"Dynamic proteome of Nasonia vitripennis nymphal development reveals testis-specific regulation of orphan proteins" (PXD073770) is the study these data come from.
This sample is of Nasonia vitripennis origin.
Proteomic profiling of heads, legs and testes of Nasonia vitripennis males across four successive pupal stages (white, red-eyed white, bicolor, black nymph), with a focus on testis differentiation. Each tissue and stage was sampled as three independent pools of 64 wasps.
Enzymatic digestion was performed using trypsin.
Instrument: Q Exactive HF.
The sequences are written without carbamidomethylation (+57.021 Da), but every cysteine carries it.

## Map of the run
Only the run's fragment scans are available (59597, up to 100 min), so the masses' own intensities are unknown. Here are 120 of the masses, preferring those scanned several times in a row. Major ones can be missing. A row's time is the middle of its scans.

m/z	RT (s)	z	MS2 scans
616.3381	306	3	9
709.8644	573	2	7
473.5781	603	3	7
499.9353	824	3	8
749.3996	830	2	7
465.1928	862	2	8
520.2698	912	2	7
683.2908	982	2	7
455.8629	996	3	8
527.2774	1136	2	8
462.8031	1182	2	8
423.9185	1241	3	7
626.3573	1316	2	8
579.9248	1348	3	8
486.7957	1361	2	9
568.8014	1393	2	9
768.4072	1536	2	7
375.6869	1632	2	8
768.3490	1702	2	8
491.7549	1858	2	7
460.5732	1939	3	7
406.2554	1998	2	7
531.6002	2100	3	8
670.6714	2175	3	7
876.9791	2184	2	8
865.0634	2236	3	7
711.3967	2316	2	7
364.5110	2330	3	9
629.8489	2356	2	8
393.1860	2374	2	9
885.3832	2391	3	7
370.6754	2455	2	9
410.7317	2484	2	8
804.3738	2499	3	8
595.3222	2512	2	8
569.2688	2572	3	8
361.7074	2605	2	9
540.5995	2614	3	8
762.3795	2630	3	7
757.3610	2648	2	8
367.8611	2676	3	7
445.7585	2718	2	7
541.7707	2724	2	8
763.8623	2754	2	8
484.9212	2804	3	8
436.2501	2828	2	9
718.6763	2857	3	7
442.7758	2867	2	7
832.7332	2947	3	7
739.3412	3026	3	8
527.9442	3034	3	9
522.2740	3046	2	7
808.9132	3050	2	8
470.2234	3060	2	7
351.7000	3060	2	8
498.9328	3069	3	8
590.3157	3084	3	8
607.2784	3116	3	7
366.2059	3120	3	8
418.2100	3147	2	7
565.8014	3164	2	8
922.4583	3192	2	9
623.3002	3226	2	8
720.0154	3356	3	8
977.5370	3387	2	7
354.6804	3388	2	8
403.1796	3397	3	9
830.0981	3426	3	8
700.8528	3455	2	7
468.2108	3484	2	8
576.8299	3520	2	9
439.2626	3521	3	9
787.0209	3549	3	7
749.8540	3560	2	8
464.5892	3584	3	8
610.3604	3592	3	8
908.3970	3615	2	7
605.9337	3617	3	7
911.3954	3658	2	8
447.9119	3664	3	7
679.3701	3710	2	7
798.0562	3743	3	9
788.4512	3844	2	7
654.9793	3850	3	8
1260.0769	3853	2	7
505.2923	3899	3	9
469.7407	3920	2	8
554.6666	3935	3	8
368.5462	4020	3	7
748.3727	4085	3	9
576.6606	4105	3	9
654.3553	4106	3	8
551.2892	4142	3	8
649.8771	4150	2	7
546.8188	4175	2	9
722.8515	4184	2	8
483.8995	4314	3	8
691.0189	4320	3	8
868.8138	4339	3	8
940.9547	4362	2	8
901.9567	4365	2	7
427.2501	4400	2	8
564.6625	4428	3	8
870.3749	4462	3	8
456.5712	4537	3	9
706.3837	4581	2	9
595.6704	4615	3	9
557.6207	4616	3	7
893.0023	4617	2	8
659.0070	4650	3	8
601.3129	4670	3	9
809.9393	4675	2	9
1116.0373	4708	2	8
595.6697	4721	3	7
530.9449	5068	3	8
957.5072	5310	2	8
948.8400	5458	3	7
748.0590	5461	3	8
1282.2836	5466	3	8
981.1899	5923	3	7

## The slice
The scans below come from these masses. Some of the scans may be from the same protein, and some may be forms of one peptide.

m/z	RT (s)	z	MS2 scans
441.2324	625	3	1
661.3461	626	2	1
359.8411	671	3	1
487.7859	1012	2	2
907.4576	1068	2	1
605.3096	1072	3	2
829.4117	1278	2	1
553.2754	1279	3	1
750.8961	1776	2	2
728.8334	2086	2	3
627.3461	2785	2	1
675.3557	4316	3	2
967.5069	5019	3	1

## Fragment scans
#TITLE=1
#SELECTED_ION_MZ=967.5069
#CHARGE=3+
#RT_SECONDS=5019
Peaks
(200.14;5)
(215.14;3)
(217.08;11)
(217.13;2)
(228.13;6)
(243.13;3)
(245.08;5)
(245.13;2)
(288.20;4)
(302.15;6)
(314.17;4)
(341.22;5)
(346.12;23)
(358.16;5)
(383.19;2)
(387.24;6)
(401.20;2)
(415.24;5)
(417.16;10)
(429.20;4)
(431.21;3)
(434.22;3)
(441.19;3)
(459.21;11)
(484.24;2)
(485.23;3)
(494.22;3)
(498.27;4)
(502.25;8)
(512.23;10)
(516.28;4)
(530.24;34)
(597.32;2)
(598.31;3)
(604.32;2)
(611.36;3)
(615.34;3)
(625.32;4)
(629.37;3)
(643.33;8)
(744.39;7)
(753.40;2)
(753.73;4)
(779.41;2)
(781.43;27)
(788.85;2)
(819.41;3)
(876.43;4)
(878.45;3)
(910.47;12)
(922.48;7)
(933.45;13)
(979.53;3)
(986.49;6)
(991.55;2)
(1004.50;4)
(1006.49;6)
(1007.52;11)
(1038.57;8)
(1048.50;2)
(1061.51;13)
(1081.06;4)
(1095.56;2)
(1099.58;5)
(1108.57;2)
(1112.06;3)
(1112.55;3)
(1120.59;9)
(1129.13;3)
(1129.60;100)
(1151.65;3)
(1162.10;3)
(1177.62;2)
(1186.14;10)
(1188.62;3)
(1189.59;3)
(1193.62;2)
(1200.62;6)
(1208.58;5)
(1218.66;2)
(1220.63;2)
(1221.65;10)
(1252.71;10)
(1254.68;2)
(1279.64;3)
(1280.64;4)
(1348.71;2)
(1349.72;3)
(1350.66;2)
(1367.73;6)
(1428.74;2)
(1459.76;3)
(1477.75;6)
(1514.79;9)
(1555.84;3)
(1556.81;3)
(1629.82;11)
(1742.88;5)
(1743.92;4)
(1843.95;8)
Peptide candidates:
#1 TDEIAIPFGITIDFDTLKEPHSATLR 99%
From: Glycine--tRNA ligase (100123216, A0A7M7GBT4)
Peak assignments:
y2 288.20
y7 781.43
y8 910.47
y9 1038.57
y10 1151.65
y11 1252.71
y12 1367.73
y13 1514.79
y14 1629.82
y16 1843.95
y16(2+) 922.48
y18(2+) 1007.52
y19(2+) 1081.06
y20(2+) 1129.60
y21(2+) 1186.14
y22(2+) 1221.65
b2 217.08
b3 346.12
b4 459.21
b5 530.24
b6 643.33
y12-H2O 1349.72
y20-H2O(2+) 1120.59
y21-NH3(2+) 1177.62
b4-H2O 441.19
b5-H2O 512.23
b6-H2O 625.32
a4 431.21
a5 502.25
a6 615.34
internal-IT 215.14
internal-PF-CO 217.13
internal-EI 243.13
internal-DE 245.08
internal-PF 245.13
internal-PFG 302.15
internal-EIA 314.17
internal-DEI 358.16
internal-IPFG 415.24
internal-DEIA 429.20
internal-PFGIT 516.28
internal-PFGITI 629.37
Probable co-eluting peptide: NLISSPLSAHVVLSMAAFGAGGNTAVQMR, 3+, precursor 967.17. Ions: b2 228.13, b3 341.22, y3 434.22, y5 604.32, y7 819.41, y8 876.43, y9 933.45, y10 1004.50, y11 1061.51, y12 1208.58, y14 1350.66

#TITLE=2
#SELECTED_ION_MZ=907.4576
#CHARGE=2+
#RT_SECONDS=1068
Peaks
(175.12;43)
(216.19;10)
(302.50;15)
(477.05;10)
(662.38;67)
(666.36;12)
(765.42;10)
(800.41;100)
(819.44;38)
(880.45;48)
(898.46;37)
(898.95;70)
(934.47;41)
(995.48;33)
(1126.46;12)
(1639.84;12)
Peptide candidates:
#1 VDVSHKVDDSSGSIGRR 90%
From: Glycine--tRNA ligase (100123216, A0A7M7GBT4)
Peak assignments:
y1 175.12
y8 819.44
y9 934.47
y15(2+) 800.41
b8 880.45
b9 995.48
parent-H2O(2+) 898.46
parent-NH3(2+) 898.95

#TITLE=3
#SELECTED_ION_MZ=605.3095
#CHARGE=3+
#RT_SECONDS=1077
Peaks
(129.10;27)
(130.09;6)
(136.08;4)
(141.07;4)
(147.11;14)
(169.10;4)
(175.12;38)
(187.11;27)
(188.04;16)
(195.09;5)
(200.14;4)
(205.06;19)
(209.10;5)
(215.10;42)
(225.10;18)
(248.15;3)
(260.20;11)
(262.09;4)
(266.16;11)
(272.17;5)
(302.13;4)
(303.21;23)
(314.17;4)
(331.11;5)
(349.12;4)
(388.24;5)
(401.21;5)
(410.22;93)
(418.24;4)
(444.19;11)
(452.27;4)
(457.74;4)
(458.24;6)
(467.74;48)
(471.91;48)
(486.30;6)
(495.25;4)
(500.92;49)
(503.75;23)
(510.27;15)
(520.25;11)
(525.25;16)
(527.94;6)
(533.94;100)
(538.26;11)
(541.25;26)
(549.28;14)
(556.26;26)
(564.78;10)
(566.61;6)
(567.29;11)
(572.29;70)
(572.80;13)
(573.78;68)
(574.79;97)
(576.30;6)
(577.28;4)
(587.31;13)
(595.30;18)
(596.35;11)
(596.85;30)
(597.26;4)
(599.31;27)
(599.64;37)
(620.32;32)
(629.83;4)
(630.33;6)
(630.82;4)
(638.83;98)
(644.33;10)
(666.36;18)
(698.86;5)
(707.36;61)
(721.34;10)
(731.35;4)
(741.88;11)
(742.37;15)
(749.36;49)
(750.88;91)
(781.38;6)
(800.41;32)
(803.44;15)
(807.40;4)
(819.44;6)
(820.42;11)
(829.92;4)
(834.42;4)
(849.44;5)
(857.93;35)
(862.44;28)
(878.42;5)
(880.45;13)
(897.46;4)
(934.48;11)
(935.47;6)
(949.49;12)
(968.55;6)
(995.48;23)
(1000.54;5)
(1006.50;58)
Same neutral mass as scan 2, in a different charge state and at about the same time. The peaks in common include that scan's b8, b9, y1, y8 and y15(2+).
Peptide candidates:
#1 VDVSHKVDDSSGSIGRR 99%
From: Glycine--tRNA ligase (100123216, A0A7M7GBT4)
Peak assignments:
y1 175.12
y3 388.24
y8 819.44
y8(2+) 410.22
y9(2+) 467.74
y10(2+) 525.25
y11(2+) 574.79
y12(2+) 638.83
y13(2+) 707.36
y14(2+) 750.88
y14(3+) 500.92
y15(2+) 800.41
y15(3+) 533.94
y16(2+) 857.93
y16(3+) 572.29
b2 215.10
b3 314.17
b4 401.21
b5 538.26
b6 666.36
b8 880.45
b9 995.48
y12-H2O(2+) 629.83
y14-H2O(2+) 741.88
y14-NH3(2+) 742.37
b5-H2O 520.25
b8-H2O 862.44
a2 187.11
a5 510.27
parent-H2O(3+) 599.31
parent-NH3(3+) 599.64
internal-SH 225.10
internal-HK 266.16
internal-DVS 302.13
y12-H2O(2+) 13C 630.33
Probable co-eluting peptide: GM(ox)GSIEAMDRK, 2+, precursor 605.78. Ions: y1 147.11, b2 205.06, b3 262.09, y2 303.21, b4 349.12, y3 418.24, y4 549.28, y5 620.32, y6 749.36, y9 1006.50

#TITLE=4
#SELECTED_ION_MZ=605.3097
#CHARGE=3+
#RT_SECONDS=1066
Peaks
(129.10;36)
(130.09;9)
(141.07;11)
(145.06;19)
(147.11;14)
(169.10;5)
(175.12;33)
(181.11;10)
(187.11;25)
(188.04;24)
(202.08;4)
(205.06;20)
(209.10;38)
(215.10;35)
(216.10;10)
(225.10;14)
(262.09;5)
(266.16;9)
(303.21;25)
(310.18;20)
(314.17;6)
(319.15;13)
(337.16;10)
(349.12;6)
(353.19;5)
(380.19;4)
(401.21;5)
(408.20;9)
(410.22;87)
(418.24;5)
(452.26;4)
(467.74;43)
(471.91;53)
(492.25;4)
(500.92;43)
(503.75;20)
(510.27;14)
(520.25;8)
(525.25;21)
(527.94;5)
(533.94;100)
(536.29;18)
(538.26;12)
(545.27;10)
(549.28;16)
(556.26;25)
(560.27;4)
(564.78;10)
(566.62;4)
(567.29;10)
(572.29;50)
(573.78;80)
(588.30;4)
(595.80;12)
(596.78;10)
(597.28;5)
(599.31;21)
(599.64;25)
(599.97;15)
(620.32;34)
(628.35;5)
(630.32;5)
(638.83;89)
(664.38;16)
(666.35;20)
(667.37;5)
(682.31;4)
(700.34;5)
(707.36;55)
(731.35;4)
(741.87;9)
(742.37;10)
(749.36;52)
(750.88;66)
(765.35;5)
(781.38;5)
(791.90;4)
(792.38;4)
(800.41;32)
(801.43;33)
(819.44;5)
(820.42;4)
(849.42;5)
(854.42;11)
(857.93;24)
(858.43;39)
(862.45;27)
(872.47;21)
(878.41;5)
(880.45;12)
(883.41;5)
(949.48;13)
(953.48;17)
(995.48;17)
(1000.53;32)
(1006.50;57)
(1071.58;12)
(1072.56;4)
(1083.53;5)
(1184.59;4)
The same precursor as scan 3 and at about the same time. The peaks in common include that scan's y12(2+), y13(2+), y14(2+), y14(3+), y15(2+), y15(3+), y16(2+) and y16(3+).
Peptide candidates:
#1 VDVSHKVDDSSGSIGRR 99%
From: Glycine--tRNA ligase (100123216, A0A7M7GBT4)
Peak assignments:
y1 175.12
y8 819.44
y8(2+) 410.22
y9(2+) 467.74
y10(2+) 525.25
y12(2+) 638.83
y13(2+) 707.36
y14(2+) 750.88
y14(3+) 500.92
y15(2+) 800.41
y15(3+) 533.94
y16(2+) 857.93
y16(3+) 572.29
b2 215.10
b3 314.17
b5 538.26
b6 666.35
b8 880.45
b9 995.48
y6-NH3 628.35
y8-H2O 801.43
y12-NH3(2+) 630.32
y14-H2O(2+) 741.87
y14-NH3(2+) 742.37
y15-NH3(2+) 791.90
y16-NH3(2+) 849.42
b5-H2O 520.25
b8-H2O 862.45
a2 187.11
a5 510.27
parent-H2O(3+) 599.31
parent-NH3(3+) 599.64
internal-SHK 353.19
internal-VSHK 452.26
y16(2+) 13C 858.43
Probable co-eluting peptide: GM(ox)GSIEAMDRK, 2+, precursor 605.78. Ions: y1 147.11, b2 205.06, b3 262.09, y2 303.21, b4 349.12, y3 418.24, y4 549.28, y5 620.32, y6 749.36, y8 949.48, y9 1006.50

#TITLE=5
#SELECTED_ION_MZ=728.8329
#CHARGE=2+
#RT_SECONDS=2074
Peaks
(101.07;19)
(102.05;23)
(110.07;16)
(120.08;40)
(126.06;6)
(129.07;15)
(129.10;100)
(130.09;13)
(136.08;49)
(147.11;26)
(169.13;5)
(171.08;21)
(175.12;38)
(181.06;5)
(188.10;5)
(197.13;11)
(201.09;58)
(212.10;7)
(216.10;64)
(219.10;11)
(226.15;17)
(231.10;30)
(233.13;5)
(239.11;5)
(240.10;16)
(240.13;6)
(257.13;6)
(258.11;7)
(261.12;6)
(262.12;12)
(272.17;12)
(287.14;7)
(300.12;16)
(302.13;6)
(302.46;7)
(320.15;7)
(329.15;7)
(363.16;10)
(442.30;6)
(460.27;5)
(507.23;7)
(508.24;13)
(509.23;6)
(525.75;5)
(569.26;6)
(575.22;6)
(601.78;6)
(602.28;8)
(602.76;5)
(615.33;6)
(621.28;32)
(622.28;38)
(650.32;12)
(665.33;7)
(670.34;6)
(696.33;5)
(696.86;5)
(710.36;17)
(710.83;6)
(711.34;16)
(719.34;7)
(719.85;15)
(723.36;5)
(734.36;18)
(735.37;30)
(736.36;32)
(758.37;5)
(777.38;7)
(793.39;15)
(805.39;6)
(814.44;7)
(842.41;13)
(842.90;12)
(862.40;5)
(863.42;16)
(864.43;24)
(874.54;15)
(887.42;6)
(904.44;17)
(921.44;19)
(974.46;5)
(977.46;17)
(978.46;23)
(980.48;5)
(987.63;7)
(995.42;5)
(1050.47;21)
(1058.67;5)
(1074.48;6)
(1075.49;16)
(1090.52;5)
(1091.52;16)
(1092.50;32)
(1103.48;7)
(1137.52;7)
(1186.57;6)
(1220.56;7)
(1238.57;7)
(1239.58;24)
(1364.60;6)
Peptide candidates:
#1 YPKFEQQESTEA 99%
From: Glycine--tRNA ligase (100123216, A0A7M7GBT4)
Peak assignments:
y2 219.10
y3 320.15
b2 261.12
b5 665.33
b6 793.39
b7 921.44
b8(2+) 525.75
b9 1137.52
b9(2+) 569.26
b10 1238.57
y2-H2O 201.09
y3-H2O 302.13
b10-H2O 1220.56
a2 233.13
immonium Q 101.07
immonium E 102.05
immonium F 120.08
immonium Y 136.08

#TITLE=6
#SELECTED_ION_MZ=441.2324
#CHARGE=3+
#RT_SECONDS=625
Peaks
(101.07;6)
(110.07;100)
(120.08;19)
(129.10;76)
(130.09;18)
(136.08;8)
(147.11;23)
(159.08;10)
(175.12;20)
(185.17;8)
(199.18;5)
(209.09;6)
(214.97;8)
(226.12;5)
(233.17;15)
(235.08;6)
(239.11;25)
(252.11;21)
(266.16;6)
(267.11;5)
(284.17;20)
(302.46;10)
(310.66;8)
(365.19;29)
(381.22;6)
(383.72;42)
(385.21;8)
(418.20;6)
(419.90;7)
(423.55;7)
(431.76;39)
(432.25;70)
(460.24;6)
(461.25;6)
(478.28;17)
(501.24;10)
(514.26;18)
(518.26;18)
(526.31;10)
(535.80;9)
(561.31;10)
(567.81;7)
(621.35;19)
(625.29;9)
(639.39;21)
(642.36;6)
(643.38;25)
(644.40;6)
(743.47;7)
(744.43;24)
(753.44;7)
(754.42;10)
Peptide candidates:
#1 NHIITTQTEHK 99%
From: cysteine desulfurase (A0A7M7HIK6)
Peak assignments:
y1 147.11
y2 284.17
y4 514.26
b2 252.11
b3 365.19
b4 478.28
y1-H2O 129.10
y1-NH3 130.09
y5-NH3 625.29
b2-NH3 235.08
b4-NH3 461.25
b5-H2O 561.31
immonium Q 101.07
immonium H 110.07

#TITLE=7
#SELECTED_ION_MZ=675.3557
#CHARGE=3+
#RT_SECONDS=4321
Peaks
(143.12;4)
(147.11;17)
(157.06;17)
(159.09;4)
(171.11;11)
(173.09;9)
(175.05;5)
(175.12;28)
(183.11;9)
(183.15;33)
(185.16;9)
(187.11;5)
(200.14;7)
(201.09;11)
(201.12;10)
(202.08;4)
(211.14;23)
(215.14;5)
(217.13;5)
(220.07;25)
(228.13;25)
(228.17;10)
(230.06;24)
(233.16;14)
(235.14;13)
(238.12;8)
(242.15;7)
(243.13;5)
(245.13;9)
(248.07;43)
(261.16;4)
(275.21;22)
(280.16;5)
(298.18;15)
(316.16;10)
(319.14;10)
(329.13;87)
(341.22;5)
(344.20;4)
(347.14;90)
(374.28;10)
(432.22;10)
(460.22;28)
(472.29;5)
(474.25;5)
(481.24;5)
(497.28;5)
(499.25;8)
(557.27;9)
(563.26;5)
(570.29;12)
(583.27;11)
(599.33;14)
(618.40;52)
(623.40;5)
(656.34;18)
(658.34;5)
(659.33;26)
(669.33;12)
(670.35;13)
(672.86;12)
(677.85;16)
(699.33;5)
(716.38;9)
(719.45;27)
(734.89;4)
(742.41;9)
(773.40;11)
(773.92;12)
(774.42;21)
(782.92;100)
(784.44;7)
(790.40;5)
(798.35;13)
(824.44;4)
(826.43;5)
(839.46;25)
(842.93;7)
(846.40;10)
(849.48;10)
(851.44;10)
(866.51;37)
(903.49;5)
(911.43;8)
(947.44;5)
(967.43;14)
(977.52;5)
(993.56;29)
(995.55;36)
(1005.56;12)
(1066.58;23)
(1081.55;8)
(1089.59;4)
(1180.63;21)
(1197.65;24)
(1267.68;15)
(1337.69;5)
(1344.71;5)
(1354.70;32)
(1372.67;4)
Peptide candidates:
#1 CSVLPLSSNAEFTPFVKK 99%
From: Glycine--tRNA ligase (100123216, A0A7M7GBT4)
Peak assignments:
y1 147.11
y2 275.21
y3 374.28
y5 618.40
y6 719.45
y7 866.51
y8 995.55
y9 1066.58
y10 1180.63
y11 1267.68
y12 1354.70
y12(2+) 677.85
y14(2+) 782.92
y15(2+) 839.46
b2 248.07
b3 347.14
b4 460.22
b5 557.27
b6 670.35
y7-NH3 849.48
y12-NH3 1337.69
y14-H2O(2+) 773.92
y14-NH3(2+) 774.42
b2-H2O 230.06
b3-H2O 329.13
a2 220.07
a3 319.14
a4 432.22
internal-AE-CO 173.09
internal-LS-H2O 183.11
internal-LP-CO 183.15
internal-SV 187.11
internal-AE 201.09
internal-LS 201.12
internal-SN 202.08
internal-LP 211.14
internal-PF-CO 217.13
internal-VK 228.17
internal-PF 245.13
internal-PLS-H2O 280.16
internal-PLS 298.18
internal-PFVK 472.29
internal-PLSSN 499.25
internal-PLSSNA 570.29

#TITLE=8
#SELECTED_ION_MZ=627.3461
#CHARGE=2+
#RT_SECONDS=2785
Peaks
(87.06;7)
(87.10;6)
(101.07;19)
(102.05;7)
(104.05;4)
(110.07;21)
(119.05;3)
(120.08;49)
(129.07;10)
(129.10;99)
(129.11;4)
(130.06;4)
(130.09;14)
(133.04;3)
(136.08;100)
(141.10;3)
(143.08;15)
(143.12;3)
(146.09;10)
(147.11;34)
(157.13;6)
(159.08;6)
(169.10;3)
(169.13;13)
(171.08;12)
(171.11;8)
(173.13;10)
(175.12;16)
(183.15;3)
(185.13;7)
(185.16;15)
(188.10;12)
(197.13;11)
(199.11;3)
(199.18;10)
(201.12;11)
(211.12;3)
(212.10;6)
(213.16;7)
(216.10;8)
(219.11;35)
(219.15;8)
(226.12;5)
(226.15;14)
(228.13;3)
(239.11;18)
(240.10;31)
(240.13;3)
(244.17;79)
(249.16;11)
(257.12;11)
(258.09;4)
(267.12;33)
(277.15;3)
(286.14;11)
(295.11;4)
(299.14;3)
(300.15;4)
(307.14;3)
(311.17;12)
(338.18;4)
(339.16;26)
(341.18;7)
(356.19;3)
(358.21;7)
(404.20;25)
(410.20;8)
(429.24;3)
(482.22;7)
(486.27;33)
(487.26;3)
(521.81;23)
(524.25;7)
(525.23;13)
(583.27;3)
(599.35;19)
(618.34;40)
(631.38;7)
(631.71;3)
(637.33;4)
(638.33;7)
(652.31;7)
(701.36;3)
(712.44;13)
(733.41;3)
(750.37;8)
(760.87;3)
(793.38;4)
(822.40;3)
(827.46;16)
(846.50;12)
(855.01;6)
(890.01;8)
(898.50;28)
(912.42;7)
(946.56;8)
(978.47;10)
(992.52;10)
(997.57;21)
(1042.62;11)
Peptide candidates:
#1 QQVADLIGANPK 99%
From: cysteine desulfurase (A0A7M7HIK6)
Peak assignments:
y1 147.11
y2 244.17
y3 358.21
y4 429.24
y5 486.27
y6 599.35
y7 712.44
y8 827.46
y9 898.50
y10 997.57
b2 257.12
b3 356.19
y1-H2O 129.10
y1-NH3 130.09
y2-H2O 226.15
y3-NH3 341.18
b2-H2O 239.11
b2-NH3 240.10
b3-H2O 338.18
b3-NH3 339.16
b4-NH3 410.20
b5-H2O 524.25
b5-NH3 525.23
b6-H2O 637.33
b10-H2O 992.52
a1 101.07
parent-H2O(2+) 618.34
internal-VAD 286.14
internal-ADL 300.15
immonium N 87.06

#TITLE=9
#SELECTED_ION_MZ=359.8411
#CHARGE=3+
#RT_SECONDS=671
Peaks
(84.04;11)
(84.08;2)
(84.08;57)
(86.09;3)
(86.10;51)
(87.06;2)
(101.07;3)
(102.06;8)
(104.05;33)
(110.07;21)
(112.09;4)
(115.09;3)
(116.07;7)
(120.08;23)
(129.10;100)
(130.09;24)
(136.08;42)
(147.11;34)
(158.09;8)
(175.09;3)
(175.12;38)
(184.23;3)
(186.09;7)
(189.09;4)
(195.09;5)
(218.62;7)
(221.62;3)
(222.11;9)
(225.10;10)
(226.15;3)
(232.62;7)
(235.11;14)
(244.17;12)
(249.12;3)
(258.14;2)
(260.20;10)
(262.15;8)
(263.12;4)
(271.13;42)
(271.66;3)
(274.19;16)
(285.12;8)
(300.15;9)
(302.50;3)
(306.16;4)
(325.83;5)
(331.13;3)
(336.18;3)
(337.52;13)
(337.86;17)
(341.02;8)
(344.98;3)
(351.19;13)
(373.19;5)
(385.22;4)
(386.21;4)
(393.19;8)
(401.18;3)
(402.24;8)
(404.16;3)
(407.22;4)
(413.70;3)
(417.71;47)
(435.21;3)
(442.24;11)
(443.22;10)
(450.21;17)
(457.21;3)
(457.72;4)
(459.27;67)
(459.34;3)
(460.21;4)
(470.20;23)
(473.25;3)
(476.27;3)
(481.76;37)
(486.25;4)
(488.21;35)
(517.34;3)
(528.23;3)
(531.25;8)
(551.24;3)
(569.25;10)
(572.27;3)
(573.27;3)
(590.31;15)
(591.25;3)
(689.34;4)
Peptide candidates:
#1 ERDSMGQVR 99%
From: Glycine--tRNA ligase (100123216, A0A7M7GBT4)
Peak assignments:
y1 175.12
y2 274.19
y3 402.24
y4 459.27
y5 590.31
b3 401.18
b4 488.21
y1-NH3 158.09
y3-NH3 385.22
y4-NH3 442.24
y4-NH3(2+) 221.62
b4-H2O 470.20
a1 102.06
a3 373.19
immonium E-H2O 84.04
immonium Q 101.07
immonium M 104.05
immonium R-NH3 112.09

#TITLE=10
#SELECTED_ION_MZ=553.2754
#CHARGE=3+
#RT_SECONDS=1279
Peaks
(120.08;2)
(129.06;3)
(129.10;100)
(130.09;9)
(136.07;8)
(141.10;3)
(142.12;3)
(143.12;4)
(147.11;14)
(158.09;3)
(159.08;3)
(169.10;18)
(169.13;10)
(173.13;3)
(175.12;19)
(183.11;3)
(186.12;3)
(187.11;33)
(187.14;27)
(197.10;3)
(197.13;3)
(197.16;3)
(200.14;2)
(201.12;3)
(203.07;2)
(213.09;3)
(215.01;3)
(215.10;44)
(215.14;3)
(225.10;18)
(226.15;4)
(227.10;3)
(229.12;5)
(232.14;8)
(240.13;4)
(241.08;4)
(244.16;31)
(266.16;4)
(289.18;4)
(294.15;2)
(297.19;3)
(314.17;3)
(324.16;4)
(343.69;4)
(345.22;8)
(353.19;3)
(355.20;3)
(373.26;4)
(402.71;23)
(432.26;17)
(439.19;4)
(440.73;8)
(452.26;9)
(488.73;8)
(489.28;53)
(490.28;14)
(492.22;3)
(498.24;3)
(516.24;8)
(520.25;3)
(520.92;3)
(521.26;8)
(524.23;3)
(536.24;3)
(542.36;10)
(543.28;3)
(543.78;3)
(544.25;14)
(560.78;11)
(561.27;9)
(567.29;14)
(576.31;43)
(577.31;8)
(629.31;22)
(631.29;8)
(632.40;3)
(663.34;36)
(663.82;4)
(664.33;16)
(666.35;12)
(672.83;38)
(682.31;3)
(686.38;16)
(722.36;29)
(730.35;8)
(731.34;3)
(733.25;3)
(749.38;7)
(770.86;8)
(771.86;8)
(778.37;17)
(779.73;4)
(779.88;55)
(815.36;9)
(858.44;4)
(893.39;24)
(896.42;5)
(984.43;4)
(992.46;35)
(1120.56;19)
Relative to scan 2, this peptide measures about 156.10 Da lighter. Recurring here: scan 2's y1. Moved by the same mass, divided by the ion's charge: that scan's y8 to 663.34 (y7 here), y9 to 778.37 (y8 here), y15(2+) to 722.36 (y14(2+) here).
Peptide candidates:
#1 VDVSHKVDDSSGSIGR 99%
From: Glycine--tRNA ligase (100123216, A0A7M7GBT4)
Peak assignments:
y1 175.12
y2 232.14
y3 345.22
y4 432.26
y5 489.28
y6 576.31
y7 663.34
y8 778.37
y9 893.39
y10 992.46
y11 1120.56
y11(2+) 560.78
y12(2+) 629.31
y13(2+) 672.83
y14(2+) 722.36
y15(2+) 779.88
b2 215.10
b3 314.17
b6 666.35
b8(2+) 440.73
b9(2+) 498.24
y1-NH3 158.09
y13-H2O(2+) 663.82
y15-H2O(2+) 770.86
b5-H2O 520.25
a2 187.11
internal-SI-CO 173.13
internal-SI-H2O 183.11
internal-SH-CO 197.10
internal-SI 201.12
internal-DS 203.07
internal-SH 225.10
internal-HK 266.16
internal-VSH 324.16
internal-SHK 353.19

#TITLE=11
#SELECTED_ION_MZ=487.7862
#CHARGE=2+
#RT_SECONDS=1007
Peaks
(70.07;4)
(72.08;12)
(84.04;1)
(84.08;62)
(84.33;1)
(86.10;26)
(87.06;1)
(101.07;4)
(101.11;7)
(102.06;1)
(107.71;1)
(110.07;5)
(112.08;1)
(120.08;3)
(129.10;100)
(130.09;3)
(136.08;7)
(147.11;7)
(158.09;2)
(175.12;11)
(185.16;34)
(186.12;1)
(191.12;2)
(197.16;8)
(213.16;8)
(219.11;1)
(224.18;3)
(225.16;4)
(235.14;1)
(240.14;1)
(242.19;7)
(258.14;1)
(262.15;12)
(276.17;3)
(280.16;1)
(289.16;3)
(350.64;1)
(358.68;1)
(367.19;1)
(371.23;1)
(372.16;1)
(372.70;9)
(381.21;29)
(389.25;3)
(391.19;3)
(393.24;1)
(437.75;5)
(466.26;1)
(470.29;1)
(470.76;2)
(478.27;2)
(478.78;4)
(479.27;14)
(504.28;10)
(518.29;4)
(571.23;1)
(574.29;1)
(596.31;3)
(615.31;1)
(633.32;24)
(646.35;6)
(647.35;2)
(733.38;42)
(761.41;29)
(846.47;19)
Peptide candidates:
#1 KLSQELTR 99%
From: Glycine--tRNA ligase (100123216, A0A7M7GBT4)
Peak assignments:
y1 175.12
y2 276.17
y3 389.25
y4 518.29
y5 646.35
y6 733.38
y6(2+) 367.19
y7 846.47
b2 242.19
y1-NH3 158.09
y6-NH3(2+) 358.68
b2-H2O 224.18
b2-NH3 225.16
a1 101.11
parent-H2O(2+) 478.78
parent-NH3(2+) 479.27
immonium E-H2O 84.04
immonium K-NH3 84.08
immonium L/I 86.10
immonium Q 101.07
immonium E 102.06

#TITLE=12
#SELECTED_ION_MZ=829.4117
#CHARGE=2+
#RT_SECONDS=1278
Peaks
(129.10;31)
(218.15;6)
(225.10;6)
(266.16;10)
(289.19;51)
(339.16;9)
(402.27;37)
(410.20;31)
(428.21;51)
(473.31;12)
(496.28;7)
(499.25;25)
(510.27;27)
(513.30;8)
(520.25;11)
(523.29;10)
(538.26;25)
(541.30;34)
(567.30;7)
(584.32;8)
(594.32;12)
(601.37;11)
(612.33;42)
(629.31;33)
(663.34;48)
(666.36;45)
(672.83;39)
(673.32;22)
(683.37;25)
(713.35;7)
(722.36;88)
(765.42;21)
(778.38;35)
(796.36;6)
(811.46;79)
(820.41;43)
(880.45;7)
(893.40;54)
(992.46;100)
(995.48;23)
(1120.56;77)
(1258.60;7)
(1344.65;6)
Same neutral mass as scan 10, in a different charge state and at about the same time. Recurring here: scan 10's y7, y8, y9, y10, y11, y12(2+), y13(2+) and y14(2+).
Peptide candidates:
#1 VDVSHKVDDSSGSIGR 99%
From: Glycine--tRNA ligase (100123216, A0A7M7GBT4)
Peak assignments:
y7 663.34
y8 778.38
y9 893.40
y10 992.46
y11 1120.56
y12(2+) 629.31
y13 1344.65
y13(2+) 672.83
y14(2+) 722.36
b5 538.26
b6 666.36
b7 765.42
b8 880.45
b9 995.48
y14-H2O(2+) 713.35
b5-H2O 520.25
a5 510.27
parent-H2O(2+) 820.41
internal-SH 225.10
internal-HK 266.16

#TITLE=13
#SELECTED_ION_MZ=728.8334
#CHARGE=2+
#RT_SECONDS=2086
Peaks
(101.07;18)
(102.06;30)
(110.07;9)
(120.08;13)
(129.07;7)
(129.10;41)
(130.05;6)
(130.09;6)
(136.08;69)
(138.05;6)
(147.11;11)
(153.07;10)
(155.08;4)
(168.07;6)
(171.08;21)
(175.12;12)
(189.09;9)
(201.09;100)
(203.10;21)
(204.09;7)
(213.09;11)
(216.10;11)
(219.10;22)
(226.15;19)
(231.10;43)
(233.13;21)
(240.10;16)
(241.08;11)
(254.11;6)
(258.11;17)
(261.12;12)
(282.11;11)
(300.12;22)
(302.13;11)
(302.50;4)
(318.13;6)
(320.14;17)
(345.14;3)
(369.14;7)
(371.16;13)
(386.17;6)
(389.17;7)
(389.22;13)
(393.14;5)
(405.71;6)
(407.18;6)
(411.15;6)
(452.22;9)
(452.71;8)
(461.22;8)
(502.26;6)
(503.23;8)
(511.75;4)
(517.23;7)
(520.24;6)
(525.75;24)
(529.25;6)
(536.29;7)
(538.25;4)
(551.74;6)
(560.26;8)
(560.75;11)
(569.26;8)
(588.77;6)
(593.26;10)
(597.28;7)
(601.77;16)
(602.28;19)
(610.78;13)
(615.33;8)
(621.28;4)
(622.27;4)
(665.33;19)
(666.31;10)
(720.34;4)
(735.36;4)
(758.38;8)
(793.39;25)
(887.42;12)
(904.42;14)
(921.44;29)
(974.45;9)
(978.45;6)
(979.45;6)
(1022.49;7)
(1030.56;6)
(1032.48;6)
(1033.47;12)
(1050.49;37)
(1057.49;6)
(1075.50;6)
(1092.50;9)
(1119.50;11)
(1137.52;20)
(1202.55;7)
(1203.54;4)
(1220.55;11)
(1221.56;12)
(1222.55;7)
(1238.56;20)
The same precursor as scan 5 and at about the same time. Shared peaks include scan 5's b6, b7, b8(2+), b9, b9(2+), b10, y2 and y3.
Peptide candidates:
#1 YPKFEQQESTEA 99%
From: Glycine--tRNA ligase (100123216, A0A7M7GBT4)
Peak assignments:
y2 219.10
y3 320.14
y4 407.18
b2 261.12
b3 389.22
b4 536.29
b5 665.33
b6 793.39
b7 921.44
b7(2+) 461.22
b8 1050.49
b8(2+) 525.75
b9 1137.52
b9(2+) 569.26
b10 1238.56
y2-H2O 201.09
y3-H2O 302.13
y4-H2O 389.17
b7-NH3 904.42
b7-H2O(2+) 452.22
b7-NH3(2+) 452.71
b8-H2O 1032.48
b8-NH3 1033.47
b8-NH3(2+) 517.23
b9-H2O 1119.50
b9-H2O(2+) 560.26
b9-NH3(2+) 560.75
b10-H2O 1220.55
b10-H2O(2+) 610.78
a2 233.13
a8 1022.49
internal-ST-H2O 171.08
internal-ST 189.09
internal-TE-CO 203.10
internal-TE-H2O 213.09
internal-PK 226.15
internal-TE 231.10
internal-EQ-H2O 240.10
internal-EQ 258.11
internal-EST-H2O 300.12
internal-EST 318.13
internal-EQQ 386.17
internal-PKFE 502.26
internal-PKFEQQ 758.38
immonium Q 101.07
immonium E 102.06
immonium F 120.08
immonium Y 136.08

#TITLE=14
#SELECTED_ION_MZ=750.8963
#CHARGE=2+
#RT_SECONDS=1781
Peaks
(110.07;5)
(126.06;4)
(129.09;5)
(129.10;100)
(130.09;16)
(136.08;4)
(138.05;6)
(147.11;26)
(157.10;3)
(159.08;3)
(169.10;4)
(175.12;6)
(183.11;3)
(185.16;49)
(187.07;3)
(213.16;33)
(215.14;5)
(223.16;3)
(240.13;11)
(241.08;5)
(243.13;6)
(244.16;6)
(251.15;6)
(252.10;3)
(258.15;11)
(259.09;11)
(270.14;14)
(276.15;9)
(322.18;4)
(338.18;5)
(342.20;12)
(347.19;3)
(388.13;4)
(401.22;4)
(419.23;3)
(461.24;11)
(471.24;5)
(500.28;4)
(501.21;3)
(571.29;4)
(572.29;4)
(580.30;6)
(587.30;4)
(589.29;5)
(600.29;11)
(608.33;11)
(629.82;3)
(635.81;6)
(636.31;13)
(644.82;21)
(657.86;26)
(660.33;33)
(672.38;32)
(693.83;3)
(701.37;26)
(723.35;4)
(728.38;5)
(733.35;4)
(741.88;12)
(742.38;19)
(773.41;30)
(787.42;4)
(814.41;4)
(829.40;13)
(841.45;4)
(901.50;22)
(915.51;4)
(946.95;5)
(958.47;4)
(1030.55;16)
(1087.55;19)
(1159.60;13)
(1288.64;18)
Peptide candidates:
#1 VLEEEKLAQNAEK 99%
From: Ornithine aminotransferase (A0A7M7IW52)
Peak assignments:
y1 147.11
y2 276.15
y3 347.19
y4 461.24
y5 589.29
y6 660.33
y7 773.41
y8 901.50
y9 1030.55
y10 1159.60
y10(2+) 580.30
y11 1288.64
y11(2+) 644.82
y12(2+) 701.37
b2 213.16
b3 342.20
b4 471.24
b5 600.29
b6 728.38
y1-H2O 129.10
y1-NH3 130.09
y2-H2O 258.15
y5-H2O 571.29
y11-H2O(2+) 635.81
y11-NH3(2+) 636.31
a2 185.16
a5 572.29
parent-NH3(2+) 742.38
internal-LE-CO 215.14
internal-EE-H2O 241.08
internal-LE 243.13
internal-EE 259.09
internal-EEE 388.13

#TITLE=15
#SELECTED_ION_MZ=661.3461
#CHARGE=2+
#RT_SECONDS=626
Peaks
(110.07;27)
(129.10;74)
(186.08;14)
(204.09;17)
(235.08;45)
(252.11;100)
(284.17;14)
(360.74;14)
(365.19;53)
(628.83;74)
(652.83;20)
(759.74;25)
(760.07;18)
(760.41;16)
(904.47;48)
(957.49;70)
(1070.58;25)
The same neutral mass as scan 6, in a different charge state and at about the same time. Recurring here: that scan's b2, b3 and y2.
Peptide candidates:
#1 NHIITTQTEHK 90%
From: cysteine desulfurase (A0A7M7HIK6)
Peak assignments:
y2 284.17
y8 957.49
y9 1070.58
b2 252.11
b3 365.19
y1-H2O 129.10
b2-NH3 235.08
parent-NH3(2+) 652.83
immonium H 110.07

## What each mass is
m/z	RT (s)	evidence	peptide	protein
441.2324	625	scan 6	NHIITTQTEHK	cysteine desulfurase (A0A7M7HIK6)
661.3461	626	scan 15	NHIITTQTEHK	cysteine desulfurase (A0A7M7HIK6)
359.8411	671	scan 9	ERDSMGQVR	Glycine--tRNA ligase (A0A7M7GBT4)
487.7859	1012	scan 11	KLSQELTR	Glycine--tRNA ligase (A0A7M7GBT4)
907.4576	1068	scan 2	VDVSHKVDDSSGSIGRR	Glycine--tRNA ligase (A0A7M7GBT4)
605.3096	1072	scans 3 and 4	VDVSHKVDDSSGSIGRR	Glycine--tRNA ligase (A0A7M7GBT4)
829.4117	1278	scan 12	VDVSHKVDDSSGSIGR	Glycine--tRNA ligase (A0A7M7GBT4)
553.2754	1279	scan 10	VDVSHKVDDSSGSIGR	Glycine--tRNA ligase (A0A7M7GBT4)
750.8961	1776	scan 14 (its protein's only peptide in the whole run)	VLEEEKLAQNAEK	Ornithine aminotransferase (A0A7M7IW52) (rests on one peptide)
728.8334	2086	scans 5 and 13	YPKFEQQESTEA	Glycine--tRNA ligase (A0A7M7GBT4)
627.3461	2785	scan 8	QQVADLIGANPK	cysteine desulfurase (A0A7M7HIK6)
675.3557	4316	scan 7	CSVLPLSSNAEFTPFVKK	Glycine--tRNA ligase (A0A7M7GBT4)
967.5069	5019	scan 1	TDEIAIPFGITIDFDTLKEPHSATLR	Glycine--tRNA ligase (A0A7M7GBT4)

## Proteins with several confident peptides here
- Scans 1, 2, 3, 4, 5, 7, 9, 10, 11, 12 and 13: 7 peptides of Glycine--tRNA ligase (100123216, A0A7M7GBT4). These scans cover residues 620-661, 665-699 and 726-737 of its 737 residues.
- Scans 6, 8 and 15: 2 peptides of cysteine desulfurase (A0A7M7HIK6). These scans cover residues 102-113 and 141-151 of its 451 residues.